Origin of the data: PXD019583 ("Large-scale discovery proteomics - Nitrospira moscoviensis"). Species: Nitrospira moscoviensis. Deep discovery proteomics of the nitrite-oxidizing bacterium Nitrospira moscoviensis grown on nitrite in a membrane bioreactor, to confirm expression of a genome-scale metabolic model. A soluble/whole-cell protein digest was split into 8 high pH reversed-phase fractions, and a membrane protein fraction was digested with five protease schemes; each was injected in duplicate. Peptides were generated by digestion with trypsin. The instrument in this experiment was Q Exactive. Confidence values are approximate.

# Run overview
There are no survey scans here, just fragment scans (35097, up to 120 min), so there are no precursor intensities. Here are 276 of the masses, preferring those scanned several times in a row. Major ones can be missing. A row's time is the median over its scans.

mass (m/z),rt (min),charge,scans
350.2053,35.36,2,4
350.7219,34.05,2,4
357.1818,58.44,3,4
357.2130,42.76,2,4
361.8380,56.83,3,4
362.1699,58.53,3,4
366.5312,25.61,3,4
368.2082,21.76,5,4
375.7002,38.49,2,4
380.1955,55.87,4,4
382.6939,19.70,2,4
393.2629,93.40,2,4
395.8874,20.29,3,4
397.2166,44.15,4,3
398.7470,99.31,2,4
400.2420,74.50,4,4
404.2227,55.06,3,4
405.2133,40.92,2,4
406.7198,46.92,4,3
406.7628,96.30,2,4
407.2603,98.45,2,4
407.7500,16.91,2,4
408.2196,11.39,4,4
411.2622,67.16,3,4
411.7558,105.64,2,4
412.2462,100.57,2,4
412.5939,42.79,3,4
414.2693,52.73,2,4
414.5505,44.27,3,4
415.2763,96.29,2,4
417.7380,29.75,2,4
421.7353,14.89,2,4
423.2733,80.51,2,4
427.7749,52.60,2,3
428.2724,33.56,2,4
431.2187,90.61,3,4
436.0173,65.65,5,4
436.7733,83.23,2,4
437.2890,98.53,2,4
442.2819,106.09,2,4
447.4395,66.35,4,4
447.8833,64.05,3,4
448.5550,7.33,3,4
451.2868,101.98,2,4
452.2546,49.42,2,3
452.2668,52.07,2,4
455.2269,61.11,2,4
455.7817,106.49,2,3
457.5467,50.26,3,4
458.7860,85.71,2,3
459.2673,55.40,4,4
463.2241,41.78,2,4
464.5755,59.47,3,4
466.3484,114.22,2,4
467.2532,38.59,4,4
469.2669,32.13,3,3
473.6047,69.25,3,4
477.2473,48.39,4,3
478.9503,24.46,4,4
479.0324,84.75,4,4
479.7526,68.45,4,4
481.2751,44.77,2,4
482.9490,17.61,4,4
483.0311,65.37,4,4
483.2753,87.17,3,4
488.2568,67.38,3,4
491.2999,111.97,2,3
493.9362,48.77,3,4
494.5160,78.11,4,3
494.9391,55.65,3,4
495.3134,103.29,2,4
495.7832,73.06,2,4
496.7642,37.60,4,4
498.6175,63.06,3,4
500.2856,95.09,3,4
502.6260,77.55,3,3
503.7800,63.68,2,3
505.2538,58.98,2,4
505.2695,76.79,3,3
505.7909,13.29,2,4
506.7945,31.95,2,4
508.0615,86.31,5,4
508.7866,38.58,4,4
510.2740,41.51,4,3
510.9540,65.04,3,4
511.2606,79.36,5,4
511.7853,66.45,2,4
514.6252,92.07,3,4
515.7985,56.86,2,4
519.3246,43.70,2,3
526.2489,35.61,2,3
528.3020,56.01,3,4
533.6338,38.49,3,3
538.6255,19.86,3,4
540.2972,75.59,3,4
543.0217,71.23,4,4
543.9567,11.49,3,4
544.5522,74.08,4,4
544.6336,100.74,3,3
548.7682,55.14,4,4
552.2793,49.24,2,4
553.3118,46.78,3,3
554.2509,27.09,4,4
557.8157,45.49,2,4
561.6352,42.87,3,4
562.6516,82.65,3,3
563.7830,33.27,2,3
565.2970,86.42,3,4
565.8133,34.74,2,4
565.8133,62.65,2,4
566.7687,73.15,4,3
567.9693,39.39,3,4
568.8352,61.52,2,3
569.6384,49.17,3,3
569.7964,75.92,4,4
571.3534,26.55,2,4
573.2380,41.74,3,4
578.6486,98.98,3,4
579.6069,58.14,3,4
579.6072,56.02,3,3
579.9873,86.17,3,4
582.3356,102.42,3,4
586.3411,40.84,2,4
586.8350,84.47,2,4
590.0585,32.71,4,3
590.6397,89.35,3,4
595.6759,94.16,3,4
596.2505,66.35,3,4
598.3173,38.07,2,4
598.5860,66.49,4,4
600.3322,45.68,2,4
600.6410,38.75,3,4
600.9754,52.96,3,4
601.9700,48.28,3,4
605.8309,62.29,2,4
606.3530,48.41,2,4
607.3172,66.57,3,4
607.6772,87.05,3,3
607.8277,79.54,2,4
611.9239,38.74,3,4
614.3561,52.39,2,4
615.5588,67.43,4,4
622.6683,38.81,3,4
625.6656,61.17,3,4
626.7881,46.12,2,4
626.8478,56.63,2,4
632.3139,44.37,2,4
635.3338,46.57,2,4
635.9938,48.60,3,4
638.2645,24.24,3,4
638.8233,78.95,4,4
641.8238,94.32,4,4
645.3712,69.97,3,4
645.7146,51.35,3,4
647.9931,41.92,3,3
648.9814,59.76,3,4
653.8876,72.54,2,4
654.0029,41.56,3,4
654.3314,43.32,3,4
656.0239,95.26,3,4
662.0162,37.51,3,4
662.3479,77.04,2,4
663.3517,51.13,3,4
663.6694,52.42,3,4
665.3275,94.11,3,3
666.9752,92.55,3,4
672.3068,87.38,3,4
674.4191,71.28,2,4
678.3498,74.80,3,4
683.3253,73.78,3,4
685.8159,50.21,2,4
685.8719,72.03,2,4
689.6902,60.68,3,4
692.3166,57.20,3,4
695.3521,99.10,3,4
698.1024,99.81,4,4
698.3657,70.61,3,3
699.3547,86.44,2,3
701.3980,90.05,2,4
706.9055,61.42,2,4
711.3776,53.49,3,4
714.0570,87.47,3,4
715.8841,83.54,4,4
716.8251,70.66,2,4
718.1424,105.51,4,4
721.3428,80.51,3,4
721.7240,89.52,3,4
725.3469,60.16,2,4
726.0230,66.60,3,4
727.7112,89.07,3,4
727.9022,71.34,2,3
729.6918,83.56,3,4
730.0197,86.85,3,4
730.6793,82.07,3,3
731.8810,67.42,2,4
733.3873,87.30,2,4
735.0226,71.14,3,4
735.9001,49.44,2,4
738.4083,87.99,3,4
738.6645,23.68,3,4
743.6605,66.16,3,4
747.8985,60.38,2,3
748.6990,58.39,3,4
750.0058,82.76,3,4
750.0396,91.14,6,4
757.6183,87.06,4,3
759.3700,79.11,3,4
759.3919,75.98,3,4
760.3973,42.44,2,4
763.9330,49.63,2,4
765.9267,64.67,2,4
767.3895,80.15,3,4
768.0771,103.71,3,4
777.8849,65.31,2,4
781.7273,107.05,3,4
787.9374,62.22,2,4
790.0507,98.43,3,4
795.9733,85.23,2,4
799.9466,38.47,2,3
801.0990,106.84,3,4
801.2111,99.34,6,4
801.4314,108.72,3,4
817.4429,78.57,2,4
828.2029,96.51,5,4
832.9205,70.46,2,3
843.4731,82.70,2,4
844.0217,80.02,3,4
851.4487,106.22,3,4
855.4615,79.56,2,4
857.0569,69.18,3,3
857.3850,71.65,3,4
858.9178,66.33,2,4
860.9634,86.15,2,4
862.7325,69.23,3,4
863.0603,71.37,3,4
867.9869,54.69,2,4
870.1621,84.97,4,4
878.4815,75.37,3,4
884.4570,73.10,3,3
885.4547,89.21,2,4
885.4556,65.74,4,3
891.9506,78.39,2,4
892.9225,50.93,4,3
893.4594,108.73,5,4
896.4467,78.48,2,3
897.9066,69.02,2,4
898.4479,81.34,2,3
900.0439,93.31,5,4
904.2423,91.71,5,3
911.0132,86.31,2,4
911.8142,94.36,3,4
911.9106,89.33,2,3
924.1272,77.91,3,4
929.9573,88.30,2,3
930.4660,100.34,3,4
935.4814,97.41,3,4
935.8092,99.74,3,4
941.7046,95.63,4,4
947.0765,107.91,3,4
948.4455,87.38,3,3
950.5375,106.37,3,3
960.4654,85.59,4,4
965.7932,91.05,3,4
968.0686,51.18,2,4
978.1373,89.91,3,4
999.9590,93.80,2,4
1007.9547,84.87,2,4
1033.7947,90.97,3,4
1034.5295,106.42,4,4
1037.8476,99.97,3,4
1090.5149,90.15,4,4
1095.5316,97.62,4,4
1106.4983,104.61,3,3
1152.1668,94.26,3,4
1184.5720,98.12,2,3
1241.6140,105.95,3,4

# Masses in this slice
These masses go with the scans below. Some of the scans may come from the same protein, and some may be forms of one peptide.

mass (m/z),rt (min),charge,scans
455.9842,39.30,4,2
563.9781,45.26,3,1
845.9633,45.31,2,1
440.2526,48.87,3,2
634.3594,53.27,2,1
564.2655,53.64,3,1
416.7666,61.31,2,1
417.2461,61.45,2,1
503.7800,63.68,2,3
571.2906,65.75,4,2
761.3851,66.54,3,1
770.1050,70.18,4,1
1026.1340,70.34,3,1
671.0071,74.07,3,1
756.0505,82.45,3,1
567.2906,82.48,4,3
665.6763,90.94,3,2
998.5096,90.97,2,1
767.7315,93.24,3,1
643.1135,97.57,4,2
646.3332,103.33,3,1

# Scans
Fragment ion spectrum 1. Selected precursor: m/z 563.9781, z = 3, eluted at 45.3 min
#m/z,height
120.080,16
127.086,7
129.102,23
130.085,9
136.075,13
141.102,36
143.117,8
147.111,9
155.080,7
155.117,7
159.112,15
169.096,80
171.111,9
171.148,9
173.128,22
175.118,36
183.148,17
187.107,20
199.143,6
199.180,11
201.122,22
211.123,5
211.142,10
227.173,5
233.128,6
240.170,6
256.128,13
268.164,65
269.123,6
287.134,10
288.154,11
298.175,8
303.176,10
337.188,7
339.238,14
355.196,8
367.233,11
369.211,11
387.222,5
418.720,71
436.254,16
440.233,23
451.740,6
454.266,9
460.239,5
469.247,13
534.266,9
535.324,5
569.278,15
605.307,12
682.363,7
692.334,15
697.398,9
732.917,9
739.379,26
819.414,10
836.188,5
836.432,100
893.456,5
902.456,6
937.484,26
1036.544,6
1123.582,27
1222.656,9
Peptide call: LSPAVVSVTPGLEHQR
Confidence: 99%
From: Leucine--tRNA ligase (leuS, A0A0K2GJ43)
Annotation:
m/z 175.12: y1
m/z 303.18: y2
m/z 440.23: y3
m/z 569.28: y4
m/z 682.36: y5
m/z 739.38: y6
m/z 836.43: y7
m/z 418.72: y7^2+
m/z 937.48: y8
m/z 469.25: y8^2+
m/z 1036.54: y9
m/z 1123.58: y10
m/z 1222.66: y11
m/z 201.12: b2
m/z 298.18: b3
m/z 369.21: b4
m/z 819.41: y7-NH3
m/z 460.24: y8-H2O^2+
m/z 173.13: a2
m/z 127.09: internal-PG-CO
m/z 141.10: internal-PA-CO
m/z 143.12: internal-AV-CO
m/z 155.08: internal-PG
m/z 159.11: internal-VS-CO
m/z 169.10: internal-PA
m/z 171.11: internal-AV
m/z 171.15: internal-VV-CO
m/z 187.11: internal-VS
m/z 199.14: internal-VV
m/z 256.13: internal-SPA
m/z 268.16: internal-PAV
m/z 288.15: internal-SVT
m/z 355.20: internal-SPAV
m/z 367.23: internal-PAVV
m/z 387.22: internal-VSVT
m/z 454.27: internal-PAVVS
m/z 534.27: internal-PGLEH

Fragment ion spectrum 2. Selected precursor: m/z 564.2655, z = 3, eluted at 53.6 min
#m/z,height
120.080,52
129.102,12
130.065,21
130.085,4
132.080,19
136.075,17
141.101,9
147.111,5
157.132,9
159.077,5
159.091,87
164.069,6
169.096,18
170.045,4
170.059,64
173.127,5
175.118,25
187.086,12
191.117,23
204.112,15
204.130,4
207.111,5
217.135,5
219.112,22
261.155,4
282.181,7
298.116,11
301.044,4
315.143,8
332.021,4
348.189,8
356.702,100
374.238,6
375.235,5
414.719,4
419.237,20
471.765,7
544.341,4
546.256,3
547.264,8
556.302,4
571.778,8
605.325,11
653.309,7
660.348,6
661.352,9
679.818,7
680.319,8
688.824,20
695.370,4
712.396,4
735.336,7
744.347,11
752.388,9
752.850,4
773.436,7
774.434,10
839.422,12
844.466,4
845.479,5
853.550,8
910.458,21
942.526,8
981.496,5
Peptide call: WQAYWEDHRPFR
Confidence: 99%
From: Leucine--tRNA ligase (leuS, A0A0K2GJ43)
Annotation:
m/z 175.12: y1
m/z 419.24: y3
m/z 712.40: y5
m/z 356.70: y5^2+
m/z 571.78: y8^2+
m/z 653.31: y9^2+
m/z 688.82: y10^2+
m/z 752.85: y11^2+
m/z 315.14: b2
m/z 695.37: y5-NH3
m/z 348.19: y5-NH3^2+
m/z 679.82: y10-H2O^2+
m/z 744.35: y11-NH3^2+
m/z 298.12: b2-NH3
m/z 120.08: imm F
m/z 136.08: imm Y
m/z 159.09: imm W
m/z 680.32: y10-H2O^2+ iso1

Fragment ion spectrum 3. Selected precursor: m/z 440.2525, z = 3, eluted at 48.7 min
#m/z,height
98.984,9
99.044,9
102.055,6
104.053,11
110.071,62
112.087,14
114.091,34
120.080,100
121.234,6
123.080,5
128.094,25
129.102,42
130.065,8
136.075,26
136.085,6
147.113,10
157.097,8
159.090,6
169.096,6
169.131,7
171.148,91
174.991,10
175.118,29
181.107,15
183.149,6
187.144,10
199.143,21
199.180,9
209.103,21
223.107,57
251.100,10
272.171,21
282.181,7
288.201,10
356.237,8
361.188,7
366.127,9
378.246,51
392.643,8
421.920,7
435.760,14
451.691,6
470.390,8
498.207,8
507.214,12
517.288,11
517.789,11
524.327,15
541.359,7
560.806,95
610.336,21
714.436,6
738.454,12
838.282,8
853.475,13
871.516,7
Peptide call: VVSYDTLLRPR
Confidence: 99%
From: Light-independent protochlorophyllide reductase subunit B-like C-terminal domain-containing protein (NITMOv2_3652, A0A0K2GGS8)
Annotation:
m/z 175.12: y1
m/z 272.17: y2
m/z 541.36: y4
m/z 378.25: y6^2+
m/z 435.76: y7^2+
m/z 517.29: y8^2+
m/z 560.81: y9^2+
m/z 610.34: y10^2+
m/z 199.14: b2
m/z 524.33: y4-NH3
m/z 738.45: y6-NH3
m/z 171.15: a2
m/z 223.11: internal-SY-CO
m/z 251.10: internal-SY
m/z 366.13: internal-SYD
m/z 112.09: imm R-NH3
m/z 136.08: imm Y
m/z 517.79: y8^2+ iso1

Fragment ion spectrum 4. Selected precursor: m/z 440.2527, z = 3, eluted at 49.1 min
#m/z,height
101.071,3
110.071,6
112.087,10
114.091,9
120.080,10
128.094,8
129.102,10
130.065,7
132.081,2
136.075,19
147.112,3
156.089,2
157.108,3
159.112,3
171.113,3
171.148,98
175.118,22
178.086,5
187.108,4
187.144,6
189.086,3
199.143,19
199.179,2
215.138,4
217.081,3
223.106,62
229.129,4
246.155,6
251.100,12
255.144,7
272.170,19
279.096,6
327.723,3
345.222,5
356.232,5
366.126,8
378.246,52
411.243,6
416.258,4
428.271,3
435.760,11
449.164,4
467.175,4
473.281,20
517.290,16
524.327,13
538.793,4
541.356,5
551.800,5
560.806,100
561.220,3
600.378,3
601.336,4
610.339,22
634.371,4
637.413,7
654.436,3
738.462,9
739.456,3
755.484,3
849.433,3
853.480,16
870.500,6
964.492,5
Same precursor as scan 3 and at about the same time. Recurring here: that scan's y1, y2, y4, y6^2+, y7^2+, y8^2+, y9^2+ and y10^2+.
Peptide call: VVSYDTLLRPR
Confidence: 99%
From: Light-independent protochlorophyllide reductase subunit B-like C-terminal domain-containing protein (NITMOv2_3652, A0A0K2GGS8)
Annotation:
m/z 175.12: y1
m/z 272.17: y2
m/z 428.27: y3
m/z 541.36: y4
m/z 654.44: y5
m/z 327.72: y5^2+
m/z 755.48: y6
m/z 378.25: y6^2+
m/z 435.76: y7^2+
m/z 517.29: y8^2+
m/z 560.81: y9^2+
m/z 610.34: y10^2+
m/z 199.14: b2
m/z 157.11: y1-H2O
m/z 255.14: y2-NH3
m/z 411.24: y3-NH3
m/z 524.33: y4-NH3
m/z 637.41: y5-NH3
m/z 738.46: y6-NH3
m/z 853.48: y7-NH3
m/z 551.80: y9-H2O^2+
m/z 601.34: y10-H2O^2+
m/z 171.15: a2
m/z 159.11: internal-VS-CO
m/z 187.11: internal-VS
m/z 187.14: internal-TL-CO
m/z 189.09: internal-DT-CO
m/z 215.14: internal-TL
m/z 217.08: internal-DT
m/z 223.11: internal-SY-CO
m/z 251.10: internal-SY
m/z 279.10: internal-YD
m/z 366.13: internal-SYD
m/z 467.18: internal-SYDT
m/z 112.09: imm R-NH3
m/z 136.08: imm Y

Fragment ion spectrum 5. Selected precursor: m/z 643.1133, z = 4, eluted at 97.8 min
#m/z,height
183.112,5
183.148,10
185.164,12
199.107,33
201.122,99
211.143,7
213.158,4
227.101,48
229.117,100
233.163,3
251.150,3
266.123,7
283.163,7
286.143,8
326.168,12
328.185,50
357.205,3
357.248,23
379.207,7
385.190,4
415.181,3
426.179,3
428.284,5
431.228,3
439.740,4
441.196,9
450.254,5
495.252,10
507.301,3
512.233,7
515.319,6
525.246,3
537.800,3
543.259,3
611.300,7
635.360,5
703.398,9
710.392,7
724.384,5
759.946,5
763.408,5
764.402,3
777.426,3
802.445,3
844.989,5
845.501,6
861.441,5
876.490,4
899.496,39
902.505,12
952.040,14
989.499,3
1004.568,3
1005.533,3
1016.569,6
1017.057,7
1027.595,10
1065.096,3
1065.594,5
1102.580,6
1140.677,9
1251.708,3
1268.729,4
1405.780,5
Peptide call: DLVIPEVDAVIHQLKPGMVSAPIK
Confidence: 99%
From: peptidylprolyl isomerase (NITMOv2_4628, A0A0K2GJH1)
Annotation:
m/z 357.25: y3
m/z 428.28: y4
m/z 515.32: y5
m/z 802.45: y8
m/z 899.50: y9
m/z 450.25: y9^2+
m/z 1027.60: y10
m/z 1140.68: y11
m/z 1268.73: y12
m/z 1405.78: y13
m/z 703.40: y13^2+
m/z 759.95: y14^2+
m/z 844.99: y16^2+
m/z 902.51: y17^2+
m/z 952.04: y18^2+
m/z 1016.57: y19^2+
m/z 1065.10: y20^2+
m/z 710.39: y20^3+
m/z 229.12: b2
m/z 328.19: b3
m/z 1251.71: y12-NH3
m/z 763.41: b14-NH3^2+
m/z 201.12: a2
m/z 183.15: internal-IP-CO
m/z 185.16: internal-LV-CO
m/z 199.11: internal-PE-CO
m/z 211.14: internal-IP
m/z 213.16: internal-LV
m/z 227.10: internal-PE
m/z 251.15: internal-IH
m/z 266.12: internal-HQ
m/z 326.17: internal-PEV
m/z 379.21: internal-IHQ
m/z 385.19: internal-PGMV
m/z 415.18: internal-EVDA
m/z 441.20: internal-PEVD
m/z 507.30: internal-HQLK
m/z 512.23: internal-PEVDA
m/z 543.26: internal-PGMVSA
m/z 611.30: internal-PEVDAV
m/z 1065.59: y20^2+ iso1

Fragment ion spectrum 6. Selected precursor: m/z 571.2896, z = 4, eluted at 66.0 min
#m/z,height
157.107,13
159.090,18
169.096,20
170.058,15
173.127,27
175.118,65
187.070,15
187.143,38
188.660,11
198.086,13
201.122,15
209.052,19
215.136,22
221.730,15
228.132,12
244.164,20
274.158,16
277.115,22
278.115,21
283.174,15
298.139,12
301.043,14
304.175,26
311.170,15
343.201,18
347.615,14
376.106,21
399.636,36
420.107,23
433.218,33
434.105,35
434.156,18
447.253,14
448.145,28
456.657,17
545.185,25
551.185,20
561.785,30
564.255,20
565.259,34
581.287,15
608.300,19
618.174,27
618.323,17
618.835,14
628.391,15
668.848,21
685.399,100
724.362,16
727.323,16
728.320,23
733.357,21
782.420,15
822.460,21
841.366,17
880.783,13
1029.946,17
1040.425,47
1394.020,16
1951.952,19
Peptide call: AGSIVEM[Oxidation]IETLNDAHPGLKDR
Confidence: 90%
From: Molybdopterin synthase sulfur carrier subunit (NITMOv2_2400, A0A0K2GCY2)
Annotation:
m/z 175.12: y1
m/z 685.40: y6
m/z 343.20: y6^2+
m/z 822.46: y7
m/z 447.25: y8^2+
m/z 561.79: y10^2+
m/z 618.32: y11^2+
m/z 668.85: y12^2+
m/z 157.11: y1-H2O
m/z 724.36: y13-H2O^2+
m/z 198.09: b3-H2O
m/z 311.17: b4-H2O

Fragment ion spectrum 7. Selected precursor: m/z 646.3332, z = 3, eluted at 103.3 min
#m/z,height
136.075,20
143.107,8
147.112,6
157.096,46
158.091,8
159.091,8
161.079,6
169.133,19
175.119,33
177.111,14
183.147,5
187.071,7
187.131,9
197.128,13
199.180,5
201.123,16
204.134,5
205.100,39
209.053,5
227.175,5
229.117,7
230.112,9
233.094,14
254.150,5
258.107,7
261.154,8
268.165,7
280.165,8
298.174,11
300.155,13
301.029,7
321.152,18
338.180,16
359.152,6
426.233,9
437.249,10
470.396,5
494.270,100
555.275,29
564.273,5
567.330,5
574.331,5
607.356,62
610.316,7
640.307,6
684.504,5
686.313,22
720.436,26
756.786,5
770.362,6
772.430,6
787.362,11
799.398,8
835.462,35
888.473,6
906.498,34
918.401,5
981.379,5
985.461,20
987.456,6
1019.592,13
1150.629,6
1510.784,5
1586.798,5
Peptide call: TMPVTQEMLADILGVYR
Confidence: 99%
From: Putative Transcriptional regulator, Crp/Fnr family (NITMOv2_3277, A0A0K2GFD1)
Annotation:
m/z 175.12: y1
m/z 338.18: y2
m/z 437.25: y3
m/z 494.27: y4
m/z 607.36: y5
m/z 720.44: y6
m/z 835.46: y7
m/z 906.50: y8
m/z 1019.59: y9
m/z 1150.63: y10
m/z 233.09: b2
m/z 787.36: b7
m/z 918.40: b8
m/z 158.09: y1-NH3
m/z 321.15: y2-NH3
m/z 161.08: y2-NH3^2+
m/z 640.31: b6-H2O
m/z 205.10: a2
m/z 157.10: internal-GV
m/z 169.13: internal-PV-CO
m/z 187.07: internal-AD
m/z 197.13: internal-PV
m/z 199.18: internal-IL-CO
m/z 201.12: internal-VT
m/z 227.18: internal-IL
m/z 229.12: internal-DI
m/z 230.11: internal-TQ
m/z 258.11: internal-QE
m/z 280.17: internal-PVT-H2O
m/z 298.17: internal-PVT
m/z 300.16: internal-LAD
m/z 359.15: internal-TQE
m/z 426.23: internal-PVTQ
m/z 555.28: internal-PVTQE
m/z 686.31: internal-PVTQEM
m/z 136.08: imm Y

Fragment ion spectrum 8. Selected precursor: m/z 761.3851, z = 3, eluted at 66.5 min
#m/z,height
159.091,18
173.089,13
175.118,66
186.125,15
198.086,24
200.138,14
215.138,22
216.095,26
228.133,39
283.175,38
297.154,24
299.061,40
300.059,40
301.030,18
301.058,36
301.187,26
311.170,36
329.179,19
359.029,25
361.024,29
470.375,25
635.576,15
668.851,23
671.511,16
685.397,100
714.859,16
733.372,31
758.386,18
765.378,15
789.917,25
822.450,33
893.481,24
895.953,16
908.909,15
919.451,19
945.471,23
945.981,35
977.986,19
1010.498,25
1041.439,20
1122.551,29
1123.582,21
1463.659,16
Same neutral mass as scan 6, at another charge. Shared peaks include that scan's y1, y6, y7 and y12^2+.
Peptide call: AGSIVEM[Oxidation]IETLNDAHPGLKDR
Confidence: 99%
From: Molybdopterin synthase sulfur carrier subunit (NITMOv2_2400, A0A0K2GCY2)
Annotation:
m/z 175.12: y1
m/z 685.40: y6
m/z 822.45: y7
m/z 893.48: y8
m/z 1122.55: y10
m/z 668.85: y12^2+
m/z 733.37: y13^2+
m/z 789.92: y14^2+
m/z 216.10: b3
m/z 329.18: b4
m/z 919.45: y16-NH3^2+
m/z 198.09: b3-H2O
m/z 311.17: b4-H2O
m/z 301.19: a4

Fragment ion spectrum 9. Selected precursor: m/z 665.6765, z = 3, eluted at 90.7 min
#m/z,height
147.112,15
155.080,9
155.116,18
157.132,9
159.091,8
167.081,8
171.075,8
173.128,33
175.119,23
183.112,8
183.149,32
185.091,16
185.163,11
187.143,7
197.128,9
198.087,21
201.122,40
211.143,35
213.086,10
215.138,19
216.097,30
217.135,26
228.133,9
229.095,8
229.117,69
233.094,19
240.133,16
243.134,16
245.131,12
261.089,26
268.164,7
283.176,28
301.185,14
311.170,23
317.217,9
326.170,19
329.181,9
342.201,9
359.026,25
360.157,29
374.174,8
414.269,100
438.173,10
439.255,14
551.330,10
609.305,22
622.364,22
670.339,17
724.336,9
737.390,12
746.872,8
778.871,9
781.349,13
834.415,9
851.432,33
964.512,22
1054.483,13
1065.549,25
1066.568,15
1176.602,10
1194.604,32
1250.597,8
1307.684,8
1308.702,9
Peptide call: AGSIVEMIETLNDAHPGLK
Confidence: 99%
From: Molybdopterin synthase sulfur carrier subunit (NITMOv2_2400, A0A0K2GCY2)
Annotation:
m/z 147.11: y1
m/z 317.22: y3
m/z 414.27: y4
m/z 551.33: y5
m/z 622.36: y6
m/z 737.39: y7
m/z 851.43: y8
m/z 964.51: y9
m/z 1194.60: y11
m/z 1307.68: y12
m/z 216.10: b3
m/z 329.18: b4
m/z 1176.60: y11-H2O
m/z 198.09: b3-H2O
m/z 311.17: b4-H2O
m/z 301.19: a4
m/z 268.16: internal-PGL
m/z 342.20: internal-IVE
m/z 360.16: internal-VEM
m/z 374.17: internal-EMI
m/z 438.17: internal-NDAH

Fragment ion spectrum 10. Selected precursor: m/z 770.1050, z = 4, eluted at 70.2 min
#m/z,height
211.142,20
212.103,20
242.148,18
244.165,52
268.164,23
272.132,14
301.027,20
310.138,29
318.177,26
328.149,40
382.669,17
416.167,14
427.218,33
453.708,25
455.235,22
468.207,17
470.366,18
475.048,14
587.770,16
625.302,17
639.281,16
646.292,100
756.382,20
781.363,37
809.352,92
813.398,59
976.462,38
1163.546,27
Peptide call: DRYPNYPIGYTEQGTASWYGPGFHGNK selected as M+2
Confidence: 90%
From: Probable endolytic peptidoglycan transglycosylase RlpA (rlpA, A0A0K2GDM7)
Annotation:
m/z 318.18: y3
m/z 455.24: y4
m/z 756.38: y7
m/z 813.40: y8
m/z 976.46: y9
m/z 272.13: b2
m/z 646.29: b5
m/z 809.35: b6
m/z 453.71: b7^2+
m/z 781.36: a6
m/z 211.14: internal-PI
m/z 212.10: internal-PN
m/z 268.16: internal-PIG

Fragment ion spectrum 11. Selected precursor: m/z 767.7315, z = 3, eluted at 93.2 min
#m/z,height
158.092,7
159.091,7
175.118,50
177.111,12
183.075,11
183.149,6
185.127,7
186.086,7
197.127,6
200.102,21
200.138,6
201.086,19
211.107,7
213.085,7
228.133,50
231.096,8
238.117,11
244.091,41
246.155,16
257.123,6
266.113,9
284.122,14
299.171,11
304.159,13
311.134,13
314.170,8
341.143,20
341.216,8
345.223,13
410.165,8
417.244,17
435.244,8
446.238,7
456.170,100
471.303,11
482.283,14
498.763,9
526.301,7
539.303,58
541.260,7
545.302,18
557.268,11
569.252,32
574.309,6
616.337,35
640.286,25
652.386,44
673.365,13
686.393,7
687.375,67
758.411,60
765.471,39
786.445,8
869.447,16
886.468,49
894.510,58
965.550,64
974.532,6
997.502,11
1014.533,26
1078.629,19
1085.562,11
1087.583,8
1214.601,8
Peptide call: VQIGQFLTEAEAQQAAAQLER
Confidence: 99%
From: Probable endolytic peptidoglycan transglycosylase RlpA (rlpA, A0A0K2GDM7)
Annotation:
m/z 175.12: y1
m/z 304.16: y2
m/z 417.24: y3
m/z 545.30: y4
m/z 616.34: y5
m/z 687.38: y6
m/z 758.41: y7
m/z 886.47: y8
m/z 1014.53: y9
m/z 1085.56: y10
m/z 1214.60: y11
m/z 228.13: b2
m/z 341.22: b3
m/z 526.30: b5
m/z 673.37: b6
m/z 786.45: b7
m/z 1087.58: b10
m/z 158.09: y1-NH3
m/z 869.45: y8-NH3
m/z 997.50: y9-NH3
m/z 498.76: y9-H2O^2+
m/z 211.11: b2-NH3
m/z 200.14: a2
m/z 299.17: internal-QIG
m/z 446.24: internal-IGQF

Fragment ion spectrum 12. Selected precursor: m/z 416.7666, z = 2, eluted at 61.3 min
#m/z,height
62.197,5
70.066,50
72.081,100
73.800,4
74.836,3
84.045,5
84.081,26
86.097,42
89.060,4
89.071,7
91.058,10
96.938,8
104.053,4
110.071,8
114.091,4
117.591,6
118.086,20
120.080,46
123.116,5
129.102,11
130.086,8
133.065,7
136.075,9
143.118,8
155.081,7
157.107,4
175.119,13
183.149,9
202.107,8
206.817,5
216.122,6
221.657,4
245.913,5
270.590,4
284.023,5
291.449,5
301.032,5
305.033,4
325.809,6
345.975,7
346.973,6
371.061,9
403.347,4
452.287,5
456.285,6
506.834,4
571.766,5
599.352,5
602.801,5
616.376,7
Peptide call: KLINFVV
Confidence: 80%
From: Leucine--tRNA ligase (leuS, A0A0K2GJ43), if the peptide is right
Annotation:
m/z 118.09: y1
m/z 616.38: b5
m/z 452.29: b4-NH3
m/z 599.35: b5-NH3
m/z 72.08: imm V
m/z 84.08: imm K-NH3
m/z 86.10: imm L/I
m/z 120.08: imm F

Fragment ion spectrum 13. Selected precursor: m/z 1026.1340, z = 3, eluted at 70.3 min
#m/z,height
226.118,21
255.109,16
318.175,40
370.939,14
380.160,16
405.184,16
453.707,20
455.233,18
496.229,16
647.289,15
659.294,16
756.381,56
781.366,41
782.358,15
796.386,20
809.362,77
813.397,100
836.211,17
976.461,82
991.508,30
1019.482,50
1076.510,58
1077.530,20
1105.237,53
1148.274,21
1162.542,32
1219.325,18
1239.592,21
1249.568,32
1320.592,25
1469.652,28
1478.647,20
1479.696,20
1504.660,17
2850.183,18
Peptide call: DRYPNYPIGYTEQGTASWYGPGFHGNK selected as M+1
Confidence: 98%
From: Probable endolytic peptidoglycan transglycosylase RlpA (rlpA, A0A0K2GDM7)
Annotation:
m/z 318.18: y3
m/z 455.23: y4
m/z 756.38: y7
m/z 813.40: y8
m/z 976.46: y9
m/z 1162.54: y10
m/z 1249.57: y11
m/z 1320.59: y12
m/z 809.36: b6
m/z 405.18: b6^2+
m/z 453.71: b7^2+
m/z 1019.48: b8
m/z 1076.51: b9
m/z 1239.59: b10
m/z 1469.65: b12
m/z 796.39: y8-NH3
m/z 255.11: b2-NH3
m/z 496.23: internal-PGFHG

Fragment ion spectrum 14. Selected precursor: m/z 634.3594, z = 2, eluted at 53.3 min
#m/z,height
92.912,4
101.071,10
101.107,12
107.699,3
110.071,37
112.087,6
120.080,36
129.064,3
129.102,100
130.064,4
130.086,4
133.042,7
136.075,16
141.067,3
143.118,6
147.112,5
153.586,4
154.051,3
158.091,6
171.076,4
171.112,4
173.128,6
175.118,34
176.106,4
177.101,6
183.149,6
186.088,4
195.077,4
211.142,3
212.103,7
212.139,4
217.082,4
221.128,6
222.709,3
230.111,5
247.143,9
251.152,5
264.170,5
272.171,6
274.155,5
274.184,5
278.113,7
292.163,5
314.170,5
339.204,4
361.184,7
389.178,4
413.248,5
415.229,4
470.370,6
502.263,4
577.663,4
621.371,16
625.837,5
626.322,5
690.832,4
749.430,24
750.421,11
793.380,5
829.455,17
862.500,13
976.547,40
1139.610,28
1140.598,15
Peptide call: KYNLQSFIVR
Confidence: 99%
From: Probable endolytic peptidoglycan transglycosylase RlpA (rlpA, A0A0K2GDM7)
Annotation:
m/z 175.12: y1
m/z 274.18: y2
m/z 621.37: y5
m/z 749.43: y6
m/z 862.50: y7
m/z 976.55: y8
m/z 1139.61: y9
m/z 292.16: b2
m/z 158.09: y1-NH3
m/z 274.16: b2-H2O
m/z 389.18: b3-NH3
m/z 502.26: b4-NH3
m/z 101.11: a1
m/z 264.17: a2
m/z 625.84: prec-NH3^2+
m/z 101.07: imm Q
m/z 112.09: imm R-NH3
m/z 120.08: imm F
m/z 136.08: imm Y

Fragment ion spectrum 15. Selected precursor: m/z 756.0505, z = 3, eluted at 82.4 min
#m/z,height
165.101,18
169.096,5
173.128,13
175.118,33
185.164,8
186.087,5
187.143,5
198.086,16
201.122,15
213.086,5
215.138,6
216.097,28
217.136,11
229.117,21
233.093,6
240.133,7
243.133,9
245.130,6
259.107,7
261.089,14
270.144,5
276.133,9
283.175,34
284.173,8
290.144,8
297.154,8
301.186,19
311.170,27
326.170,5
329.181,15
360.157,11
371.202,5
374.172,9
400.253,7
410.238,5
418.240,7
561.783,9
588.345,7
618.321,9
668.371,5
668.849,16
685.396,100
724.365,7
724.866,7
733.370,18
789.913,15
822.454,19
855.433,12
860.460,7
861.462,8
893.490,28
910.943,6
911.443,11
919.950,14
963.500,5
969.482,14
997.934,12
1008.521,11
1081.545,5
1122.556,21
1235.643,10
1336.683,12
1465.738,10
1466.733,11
Against scan 6, the neutral mass is about 16.00 Da lighter. The peaks in common include scan 6's y1, y6, y7, y10^2+, y11^2+ and y12^2+.
Peptide call: AGSIVEMIETLNDAHPGLKDR
Confidence: 99%
From: Molybdopterin synthase sulfur carrier subunit (NITMOv2_2400, A0A0K2GCY2)
Annotation:
m/z 175.12: y1
m/z 290.14: y2
m/z 418.24: y3
m/z 588.35: y5
m/z 685.40: y6
m/z 822.45: y7
m/z 893.49: y8
m/z 1008.52: y9
m/z 1122.56: y10
m/z 561.78: y10^2+
m/z 1235.64: y11
m/z 618.32: y11^2+
m/z 1336.68: y12
m/z 668.85: y12^2+
m/z 1465.74: y13
m/z 733.37: y13^2+
m/z 789.91: y14^2+
m/z 855.43: y15^2+
m/z 919.95: y16^2+
m/z 969.48: y17^2+
m/z 216.10: b3
m/z 329.18: b4
m/z 668.37: y6-NH3
m/z 724.37: y13-H2O^2+
m/z 910.94: y16-H2O^2+
m/z 911.44: y16-NH3^2+
m/z 198.09: b3-H2O
m/z 311.17: b4-H2O
m/z 410.24: b5-H2O
m/z 301.19: a4
m/z 173.13: internal-SI-CO
m/z 187.14: internal-TL-CO
m/z 201.12: internal-SI
m/z 215.14: internal-TL
m/z 217.14: internal-MI-CO
m/z 229.12: internal-VE
m/z 233.09: internal-EM-CO
m/z 243.13: internal-IE
m/z 245.13: internal-MI
m/z 261.09: internal-EM
m/z 360.16: internal-VEM
m/z 374.17: internal-EMI
m/z 724.87: y13-H2O^2+ iso1
m/z 1466.73: y13 iso1

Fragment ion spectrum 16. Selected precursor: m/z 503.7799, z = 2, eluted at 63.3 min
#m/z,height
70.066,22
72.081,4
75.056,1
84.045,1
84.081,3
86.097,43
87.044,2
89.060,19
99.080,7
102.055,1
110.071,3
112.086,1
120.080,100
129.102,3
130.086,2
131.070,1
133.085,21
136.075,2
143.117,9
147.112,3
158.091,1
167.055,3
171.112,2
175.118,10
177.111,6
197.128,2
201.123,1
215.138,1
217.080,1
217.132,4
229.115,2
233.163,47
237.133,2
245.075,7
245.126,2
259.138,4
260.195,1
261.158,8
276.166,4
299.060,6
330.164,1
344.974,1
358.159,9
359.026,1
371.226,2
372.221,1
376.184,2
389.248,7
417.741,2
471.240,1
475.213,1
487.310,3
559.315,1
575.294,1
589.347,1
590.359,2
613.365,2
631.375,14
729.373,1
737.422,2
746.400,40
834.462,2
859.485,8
Peptide call: FLDELITR
Confidence: 99%
From: peptidylprolyl isomerase (NITMOv2_4628, A0A0K2GJH1)
Annotation:
m/z 175.12: y1
m/z 276.17: y2
m/z 389.25: y3
m/z 631.38: y5
m/z 746.40: y6
m/z 859.49: y7
m/z 261.16: b2
m/z 376.18: b3
m/z 158.09: y1-NH3
m/z 259.14: y2-NH3
m/z 372.22: y3-NH3
m/z 613.37: y5-H2O
m/z 729.37: y6-NH3
m/z 233.16: a2
m/z 197.13: internal-IT-H2O
m/z 201.12: internal-LD-CO
m/z 215.14: internal-IT
m/z 217.08: internal-DE-CO
m/z 229.12: internal-LD
m/z 245.08: internal-DE
m/z 358.16: internal-LDE
m/z 471.24: internal-LDEL
m/z 84.05: imm E-H2O
m/z 86.10: imm L/I
m/z 102.06: imm E
m/z 112.09: imm R-NH3
m/z 120.08: imm F

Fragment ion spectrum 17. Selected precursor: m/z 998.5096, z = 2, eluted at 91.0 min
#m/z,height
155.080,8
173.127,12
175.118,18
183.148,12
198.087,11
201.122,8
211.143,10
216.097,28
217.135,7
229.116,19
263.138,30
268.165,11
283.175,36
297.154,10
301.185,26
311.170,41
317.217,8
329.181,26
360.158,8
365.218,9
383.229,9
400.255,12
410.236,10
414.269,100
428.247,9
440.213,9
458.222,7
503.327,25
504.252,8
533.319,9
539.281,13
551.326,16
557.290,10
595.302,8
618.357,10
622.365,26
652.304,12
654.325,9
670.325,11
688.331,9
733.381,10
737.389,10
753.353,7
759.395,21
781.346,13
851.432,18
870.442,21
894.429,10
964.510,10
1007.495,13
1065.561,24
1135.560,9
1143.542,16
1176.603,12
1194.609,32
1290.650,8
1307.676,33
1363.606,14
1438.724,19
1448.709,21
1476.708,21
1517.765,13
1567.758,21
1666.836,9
Peptide call: AGSIVEMIETLNDAHPGLK selected as M+1
Confidence: 99%
From: Molybdopterin synthase sulfur carrier subunit (NITMOv2_2400, A0A0K2GCY2)
Annotation:
m/z 317.22: y3
m/z 414.27: y4
m/z 551.33: y5
m/z 622.37: y6
m/z 737.39: y7
m/z 851.43: y8
m/z 964.51: y9
m/z 1065.56: y10
m/z 1194.61: y11
m/z 1307.68: y12
m/z 1438.72: y13
m/z 1567.76: y14
m/z 1666.84: y15
m/z 216.10: b3
m/z 329.18: b4
m/z 428.25: b5
m/z 557.29: b6
m/z 688.33: b7
m/z 1176.60: y11-H2O
m/z 1290.65: y12-NH3
m/z 198.09: b3-H2O
m/z 311.17: b4-H2O
m/z 410.24: b5-H2O
m/z 539.28: b6-H2O
m/z 670.33: b7-H2O
m/z 301.19: a4
m/z 400.26: a5
m/z 155.08: internal-PG
m/z 173.13: internal-SI-CO
m/z 201.12: internal-SI
m/z 229.12: internal-VE
m/z 268.17: internal-PGL
m/z 360.16: internal-VEM
m/z 458.22: internal-ETLN

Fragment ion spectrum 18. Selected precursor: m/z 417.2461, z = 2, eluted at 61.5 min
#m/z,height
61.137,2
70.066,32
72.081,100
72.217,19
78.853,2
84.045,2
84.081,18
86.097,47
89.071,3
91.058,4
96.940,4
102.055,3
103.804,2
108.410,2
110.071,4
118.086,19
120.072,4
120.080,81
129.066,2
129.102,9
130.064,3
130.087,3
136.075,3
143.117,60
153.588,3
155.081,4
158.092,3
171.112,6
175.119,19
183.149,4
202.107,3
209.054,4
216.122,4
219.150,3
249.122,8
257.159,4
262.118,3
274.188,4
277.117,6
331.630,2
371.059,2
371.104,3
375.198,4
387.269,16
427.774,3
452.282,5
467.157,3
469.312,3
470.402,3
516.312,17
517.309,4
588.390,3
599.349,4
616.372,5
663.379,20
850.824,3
Peptide call: GLFELVR
Confidence: 99%
From: Probable endolytic peptidoglycan transglycosylase RlpA (rlpA, A0A0K2GDM7)
Annotation:
m/z 175.12: y1
m/z 274.19: y2
m/z 387.27: y3
m/z 516.31: y4
m/z 663.38: y5
m/z 171.11: b2
m/z 158.09: y1-NH3
m/z 257.16: y2-NH3
m/z 143.12: a2
m/z 249.12: internal-FE-CO
m/z 277.12: internal-FE
m/z 72.08: imm V
m/z 84.05: imm E-H2O
m/z 86.10: imm L/I
m/z 102.06: imm E
m/z 120.08: imm F

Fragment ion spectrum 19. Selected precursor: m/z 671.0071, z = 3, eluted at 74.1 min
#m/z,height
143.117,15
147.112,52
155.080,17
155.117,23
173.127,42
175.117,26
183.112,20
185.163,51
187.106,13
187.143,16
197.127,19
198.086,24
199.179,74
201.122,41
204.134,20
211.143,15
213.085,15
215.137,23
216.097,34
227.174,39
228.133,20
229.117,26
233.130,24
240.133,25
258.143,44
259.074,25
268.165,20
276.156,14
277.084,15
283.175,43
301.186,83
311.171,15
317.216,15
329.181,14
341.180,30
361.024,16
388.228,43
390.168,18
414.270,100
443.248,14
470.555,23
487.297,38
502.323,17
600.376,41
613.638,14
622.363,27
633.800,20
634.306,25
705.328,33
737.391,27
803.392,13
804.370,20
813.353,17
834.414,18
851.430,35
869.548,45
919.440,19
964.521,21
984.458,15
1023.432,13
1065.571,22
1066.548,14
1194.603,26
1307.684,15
Relative to scan 9, the neutral mass is about 15.99 Da heavier. The peaks in common include that scan's y3, y4, y6, y7, y8, y9, y11 and y12.
Peptide call: AGSIVEM[Oxidation]IETLNDAHPGLK
Confidence: 99%
From: Molybdopterin synthase sulfur carrier subunit (NITMOv2_2400, A0A0K2GCY2)
Annotation:
m/z 147.11: y1
m/z 317.22: y3
m/z 414.27: y4
m/z 622.36: y6
m/z 737.39: y7
m/z 851.43: y8
m/z 964.52: y9
m/z 1065.57: y10
m/z 1194.60: y11
m/z 1307.68: y12
m/z 216.10: b3
m/z 329.18: b4
m/z 834.41: y8-NH3
m/z 198.09: b3-H2O
m/z 311.17: b4-H2O
m/z 301.19: a4
m/z 240.13: internal-GSI-H2O
m/z 258.14: internal-GSI
m/z 268.17: internal-PGL
m/z 390.17: internal-EM[Oxidation]I

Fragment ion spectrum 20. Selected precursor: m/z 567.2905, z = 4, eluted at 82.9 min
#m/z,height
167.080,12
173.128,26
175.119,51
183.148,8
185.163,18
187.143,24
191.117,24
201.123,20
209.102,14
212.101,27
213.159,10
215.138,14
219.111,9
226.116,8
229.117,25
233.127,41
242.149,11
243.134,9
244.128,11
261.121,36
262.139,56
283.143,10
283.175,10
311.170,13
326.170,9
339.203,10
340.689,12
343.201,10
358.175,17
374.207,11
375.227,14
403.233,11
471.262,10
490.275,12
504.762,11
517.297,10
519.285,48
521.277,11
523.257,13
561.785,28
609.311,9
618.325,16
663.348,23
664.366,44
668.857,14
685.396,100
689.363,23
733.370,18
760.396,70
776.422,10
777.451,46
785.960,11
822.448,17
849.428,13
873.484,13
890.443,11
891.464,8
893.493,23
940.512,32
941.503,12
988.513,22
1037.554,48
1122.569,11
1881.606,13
The same neutral mass as scan 15, at another charge and at about the same time. The peaks in common include that scan's y6, y7, y8, y10, y10^2+, y11^2+, y12^2+ and y13^2+.
Peptide call: AGSIVEMIETLNDAHPGLKDR
Confidence: 90%
From: Molybdopterin synthase sulfur carrier subunit (NITMOv2_2400, A0A0K2GCY2)
Annotation:
m/z 175.12: y1
m/z 685.40: y6
m/z 343.20: y6^2+
m/z 822.45: y7
m/z 893.49: y8
m/z 504.76: y9^2+
m/z 1122.57: y10
m/z 561.79: y10^2+
m/z 618.33: y11^2+
m/z 668.86: y12^2+
m/z 733.37: y13^2+
m/z 311.17: b4-H2O

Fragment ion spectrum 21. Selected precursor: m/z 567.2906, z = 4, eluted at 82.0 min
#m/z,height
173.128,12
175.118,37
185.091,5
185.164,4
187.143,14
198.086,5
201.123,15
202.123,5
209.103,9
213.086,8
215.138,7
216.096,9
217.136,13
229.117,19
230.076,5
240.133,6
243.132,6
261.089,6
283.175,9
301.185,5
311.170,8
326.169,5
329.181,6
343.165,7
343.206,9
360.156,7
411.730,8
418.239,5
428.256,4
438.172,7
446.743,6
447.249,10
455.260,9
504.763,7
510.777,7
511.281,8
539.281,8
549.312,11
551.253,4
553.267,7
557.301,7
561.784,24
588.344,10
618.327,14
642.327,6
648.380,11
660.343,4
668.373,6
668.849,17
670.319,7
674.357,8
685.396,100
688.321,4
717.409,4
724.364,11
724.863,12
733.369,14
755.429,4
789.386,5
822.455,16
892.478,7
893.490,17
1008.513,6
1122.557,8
The same precursor as scan 20. The peaks in common include that scan's y7, y8, y9^2+, y10, y10^2+, y11^2+, y12^2+ and y13^2+.
Peptide call: AGSIVEMIETLNDAHPGLKDR
Confidence: 99%
From: Molybdopterin synthase sulfur carrier subunit (NITMOv2_2400, A0A0K2GCY2)
Annotation:
m/z 175.12: y1
m/z 418.24: y3
m/z 588.34: y5
m/z 685.40: y6
m/z 343.21: y6^2+
m/z 822.46: y7
m/z 411.73: y7^2+
m/z 893.49: y8
m/z 447.25: y8^2+
m/z 1008.51: y9
m/z 504.76: y9^2+
m/z 1122.56: y10
m/z 561.78: y10^2+
m/z 618.33: y11^2+
m/z 668.85: y12^2+
m/z 733.37: y13^2+
m/z 216.10: b3
m/z 329.18: b4
m/z 688.32: b7
m/z 668.37: y6-NH3
m/z 553.27: y10-NH3^2+
m/z 660.34: y12-NH3^2+
m/z 724.36: y13-H2O^2+
m/z 724.86: y13-NH3^2+
m/z 198.09: b3-H2O
m/z 311.17: b4-H2O
m/z 539.28: b6-H2O
m/z 670.32: b7-H2O
m/z 301.19: a4
m/z 173.13: internal-SI-CO
m/z 187.14: internal-TL-CO
m/z 201.12: internal-SI
m/z 209.10: internal-AH
m/z 215.14: internal-TL
m/z 229.12: internal-VE
m/z 230.08: internal-ND
m/z 243.13: internal-IE
m/z 261.09: internal-EM
m/z 360.16: internal-VEM
m/z 438.17: internal-NDAH

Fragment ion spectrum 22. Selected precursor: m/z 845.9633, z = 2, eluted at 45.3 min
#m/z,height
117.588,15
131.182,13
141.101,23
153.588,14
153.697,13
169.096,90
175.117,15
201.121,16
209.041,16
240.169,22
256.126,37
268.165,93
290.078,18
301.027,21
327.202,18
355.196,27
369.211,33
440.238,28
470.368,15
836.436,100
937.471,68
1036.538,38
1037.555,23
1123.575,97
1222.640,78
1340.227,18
Peptide call: LSPAVVSVTPGLEHQR selected as M+1
Confidence: 99%
From: Leucine--tRNA ligase (leuS, A0A0K2GJ43)
Annotation:
m/z 175.12: y1
m/z 440.24: y3
m/z 836.44: y7
m/z 937.47: y8
m/z 1036.54: y9
m/z 1123.58: y10
m/z 1222.64: y11
m/z 201.12: b2
m/z 369.21: b4
m/z 141.10: internal-PA-CO
m/z 169.10: internal-PA
m/z 256.13: internal-SPA
m/z 268.17: internal-PAV
m/z 355.20: internal-SPAV

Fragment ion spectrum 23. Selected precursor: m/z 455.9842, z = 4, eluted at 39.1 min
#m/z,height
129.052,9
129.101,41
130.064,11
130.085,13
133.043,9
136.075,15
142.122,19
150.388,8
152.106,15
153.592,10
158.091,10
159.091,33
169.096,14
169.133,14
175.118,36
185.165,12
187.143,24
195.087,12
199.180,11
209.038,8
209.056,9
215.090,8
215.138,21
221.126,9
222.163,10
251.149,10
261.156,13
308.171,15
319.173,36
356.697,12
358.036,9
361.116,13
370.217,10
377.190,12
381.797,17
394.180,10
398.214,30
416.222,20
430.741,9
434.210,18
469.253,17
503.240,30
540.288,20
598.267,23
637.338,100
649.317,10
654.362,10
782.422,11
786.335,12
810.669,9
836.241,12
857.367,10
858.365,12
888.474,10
Peptide call: LTFGHAC[Carbamidomethyl]VNALPAAHGGK
Confidence: 90%
From: Putative Trehalose-phosphatase (NITMOv2_2495, A0A0K2GD95)
Annotation:
m/z 261.16: y3
m/z 398.21: y4
m/z 469.25: y5
m/z 540.29: y6
m/z 637.34: y7
m/z 319.17: y7^2+
m/z 215.14: b2
m/z 394.18: b7^2+
m/z 129.10: y1-H2O
m/z 130.09: y1-NH3
m/z 187.14: a2
m/z 377.19: internal-PAAH
m/z 434.21: internal-PAAHG
m/z 133.04: imm C(cam)

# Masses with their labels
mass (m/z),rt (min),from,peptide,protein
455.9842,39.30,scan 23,LTFGHAC[Carbamidomethyl]VNALPAAHGGK,Putative Trehalose-phosphatase (A0A0K2GD95)
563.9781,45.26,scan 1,LSPAVVSVTPGLEHQR,leuS
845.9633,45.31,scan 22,LSPAVVSVTPGLEHQR selected as M+1,leuS
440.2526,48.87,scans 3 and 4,VVSYDTLLRPR,Light-independent protochlorophyllide reductase subunit B-like C-terminal domain-containing protein (A0A0K2GGS8)
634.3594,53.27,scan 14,KYNLQSFIVR,rlpA
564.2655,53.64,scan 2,WQAYWEDHRPFR,leuS
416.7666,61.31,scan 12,KLINFVV (uncertain),"leuS, if the peptide is right"
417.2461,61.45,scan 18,GLFELVR,rlpA
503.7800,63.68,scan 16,FLDELITR,peptidylprolyl isomerase (A0A0K2GJH1)
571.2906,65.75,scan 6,AGSIVEM[Oxidation]IETLNDAHPGLKDR,Molybdopterin synthase sulfur carrier subunit (A0A0K2GCY2)
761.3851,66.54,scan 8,AGSIVEM[Oxidation]IETLNDAHPGLKDR,Molybdopterin synthase sulfur carrier subunit (A0A0K2GCY2)
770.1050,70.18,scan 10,DRYPNYPIGYTEQGTASWYGPGFHGNK selected as M+2,rlpA
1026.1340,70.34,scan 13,DRYPNYPIGYTEQGTASWYGPGFHGNK selected as M+1,rlpA
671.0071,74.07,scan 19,AGSIVEM[Oxidation]IETLNDAHPGLK,Molybdopterin synthase sulfur carrier subunit (A0A0K2GCY2)
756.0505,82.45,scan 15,AGSIVEMIETLNDAHPGLKDR,Molybdopterin synthase sulfur carrier subunit (A0A0K2GCY2)
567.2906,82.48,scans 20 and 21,AGSIVEMIETLNDAHPGLKDR,Molybdopterin synthase sulfur carrier subunit (A0A0K2GCY2)
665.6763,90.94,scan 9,AGSIVEMIETLNDAHPGLK,Molybdopterin synthase sulfur carrier subunit (A0A0K2GCY2)
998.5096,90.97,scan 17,AGSIVEMIETLNDAHPGLK selected as M+1,Molybdopterin synthase sulfur carrier subunit (A0A0K2GCY2)
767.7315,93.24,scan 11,VQIGQFLTEAEAQQAAAQLER,rlpA
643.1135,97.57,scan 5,DLVIPEVDAVIHQLKPGMVSAPIK,peptidylprolyl isomerase (A0A0K2GJH1)
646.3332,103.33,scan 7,TMPVTQEMLADILGVYR,"Putative Transcriptional regulator, Crp/Fnr family (A0A0K2GFD1)"

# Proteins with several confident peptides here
- Scans 1, 2 and 22: 2 peptides of Leucine--tRNA ligase (leuS, A0A0K2GJ43). These scans cover residues 14-25 and 650-665 of its 811 residues. Scan 12 may belong here too.
- Scans 5 and 16: 2 peptides of peptidylprolyl isomerase (NITMOv2_4628, A0A0K2GJH1). These scans cover residues 73-80 and 199-222 of its 292 residues.
- Scans 6, 8, 9, 15, 17, 19, 20 and 21: 2 peptides of Molybdopterin synthase sulfur carrier subunit (NITMOv2_2400, A0A0K2GCY2). These scans cover residues 24-44 of its 90 residues.
- Scans 10, 11, 13, 14 and 18: 4 peptides of Probable endolytic peptidoglycan transglycosylase RlpA (rlpA, A0A0K2GDM7). These scans cover residues 33-59, 163-169 and 190-220 of its 224 residues.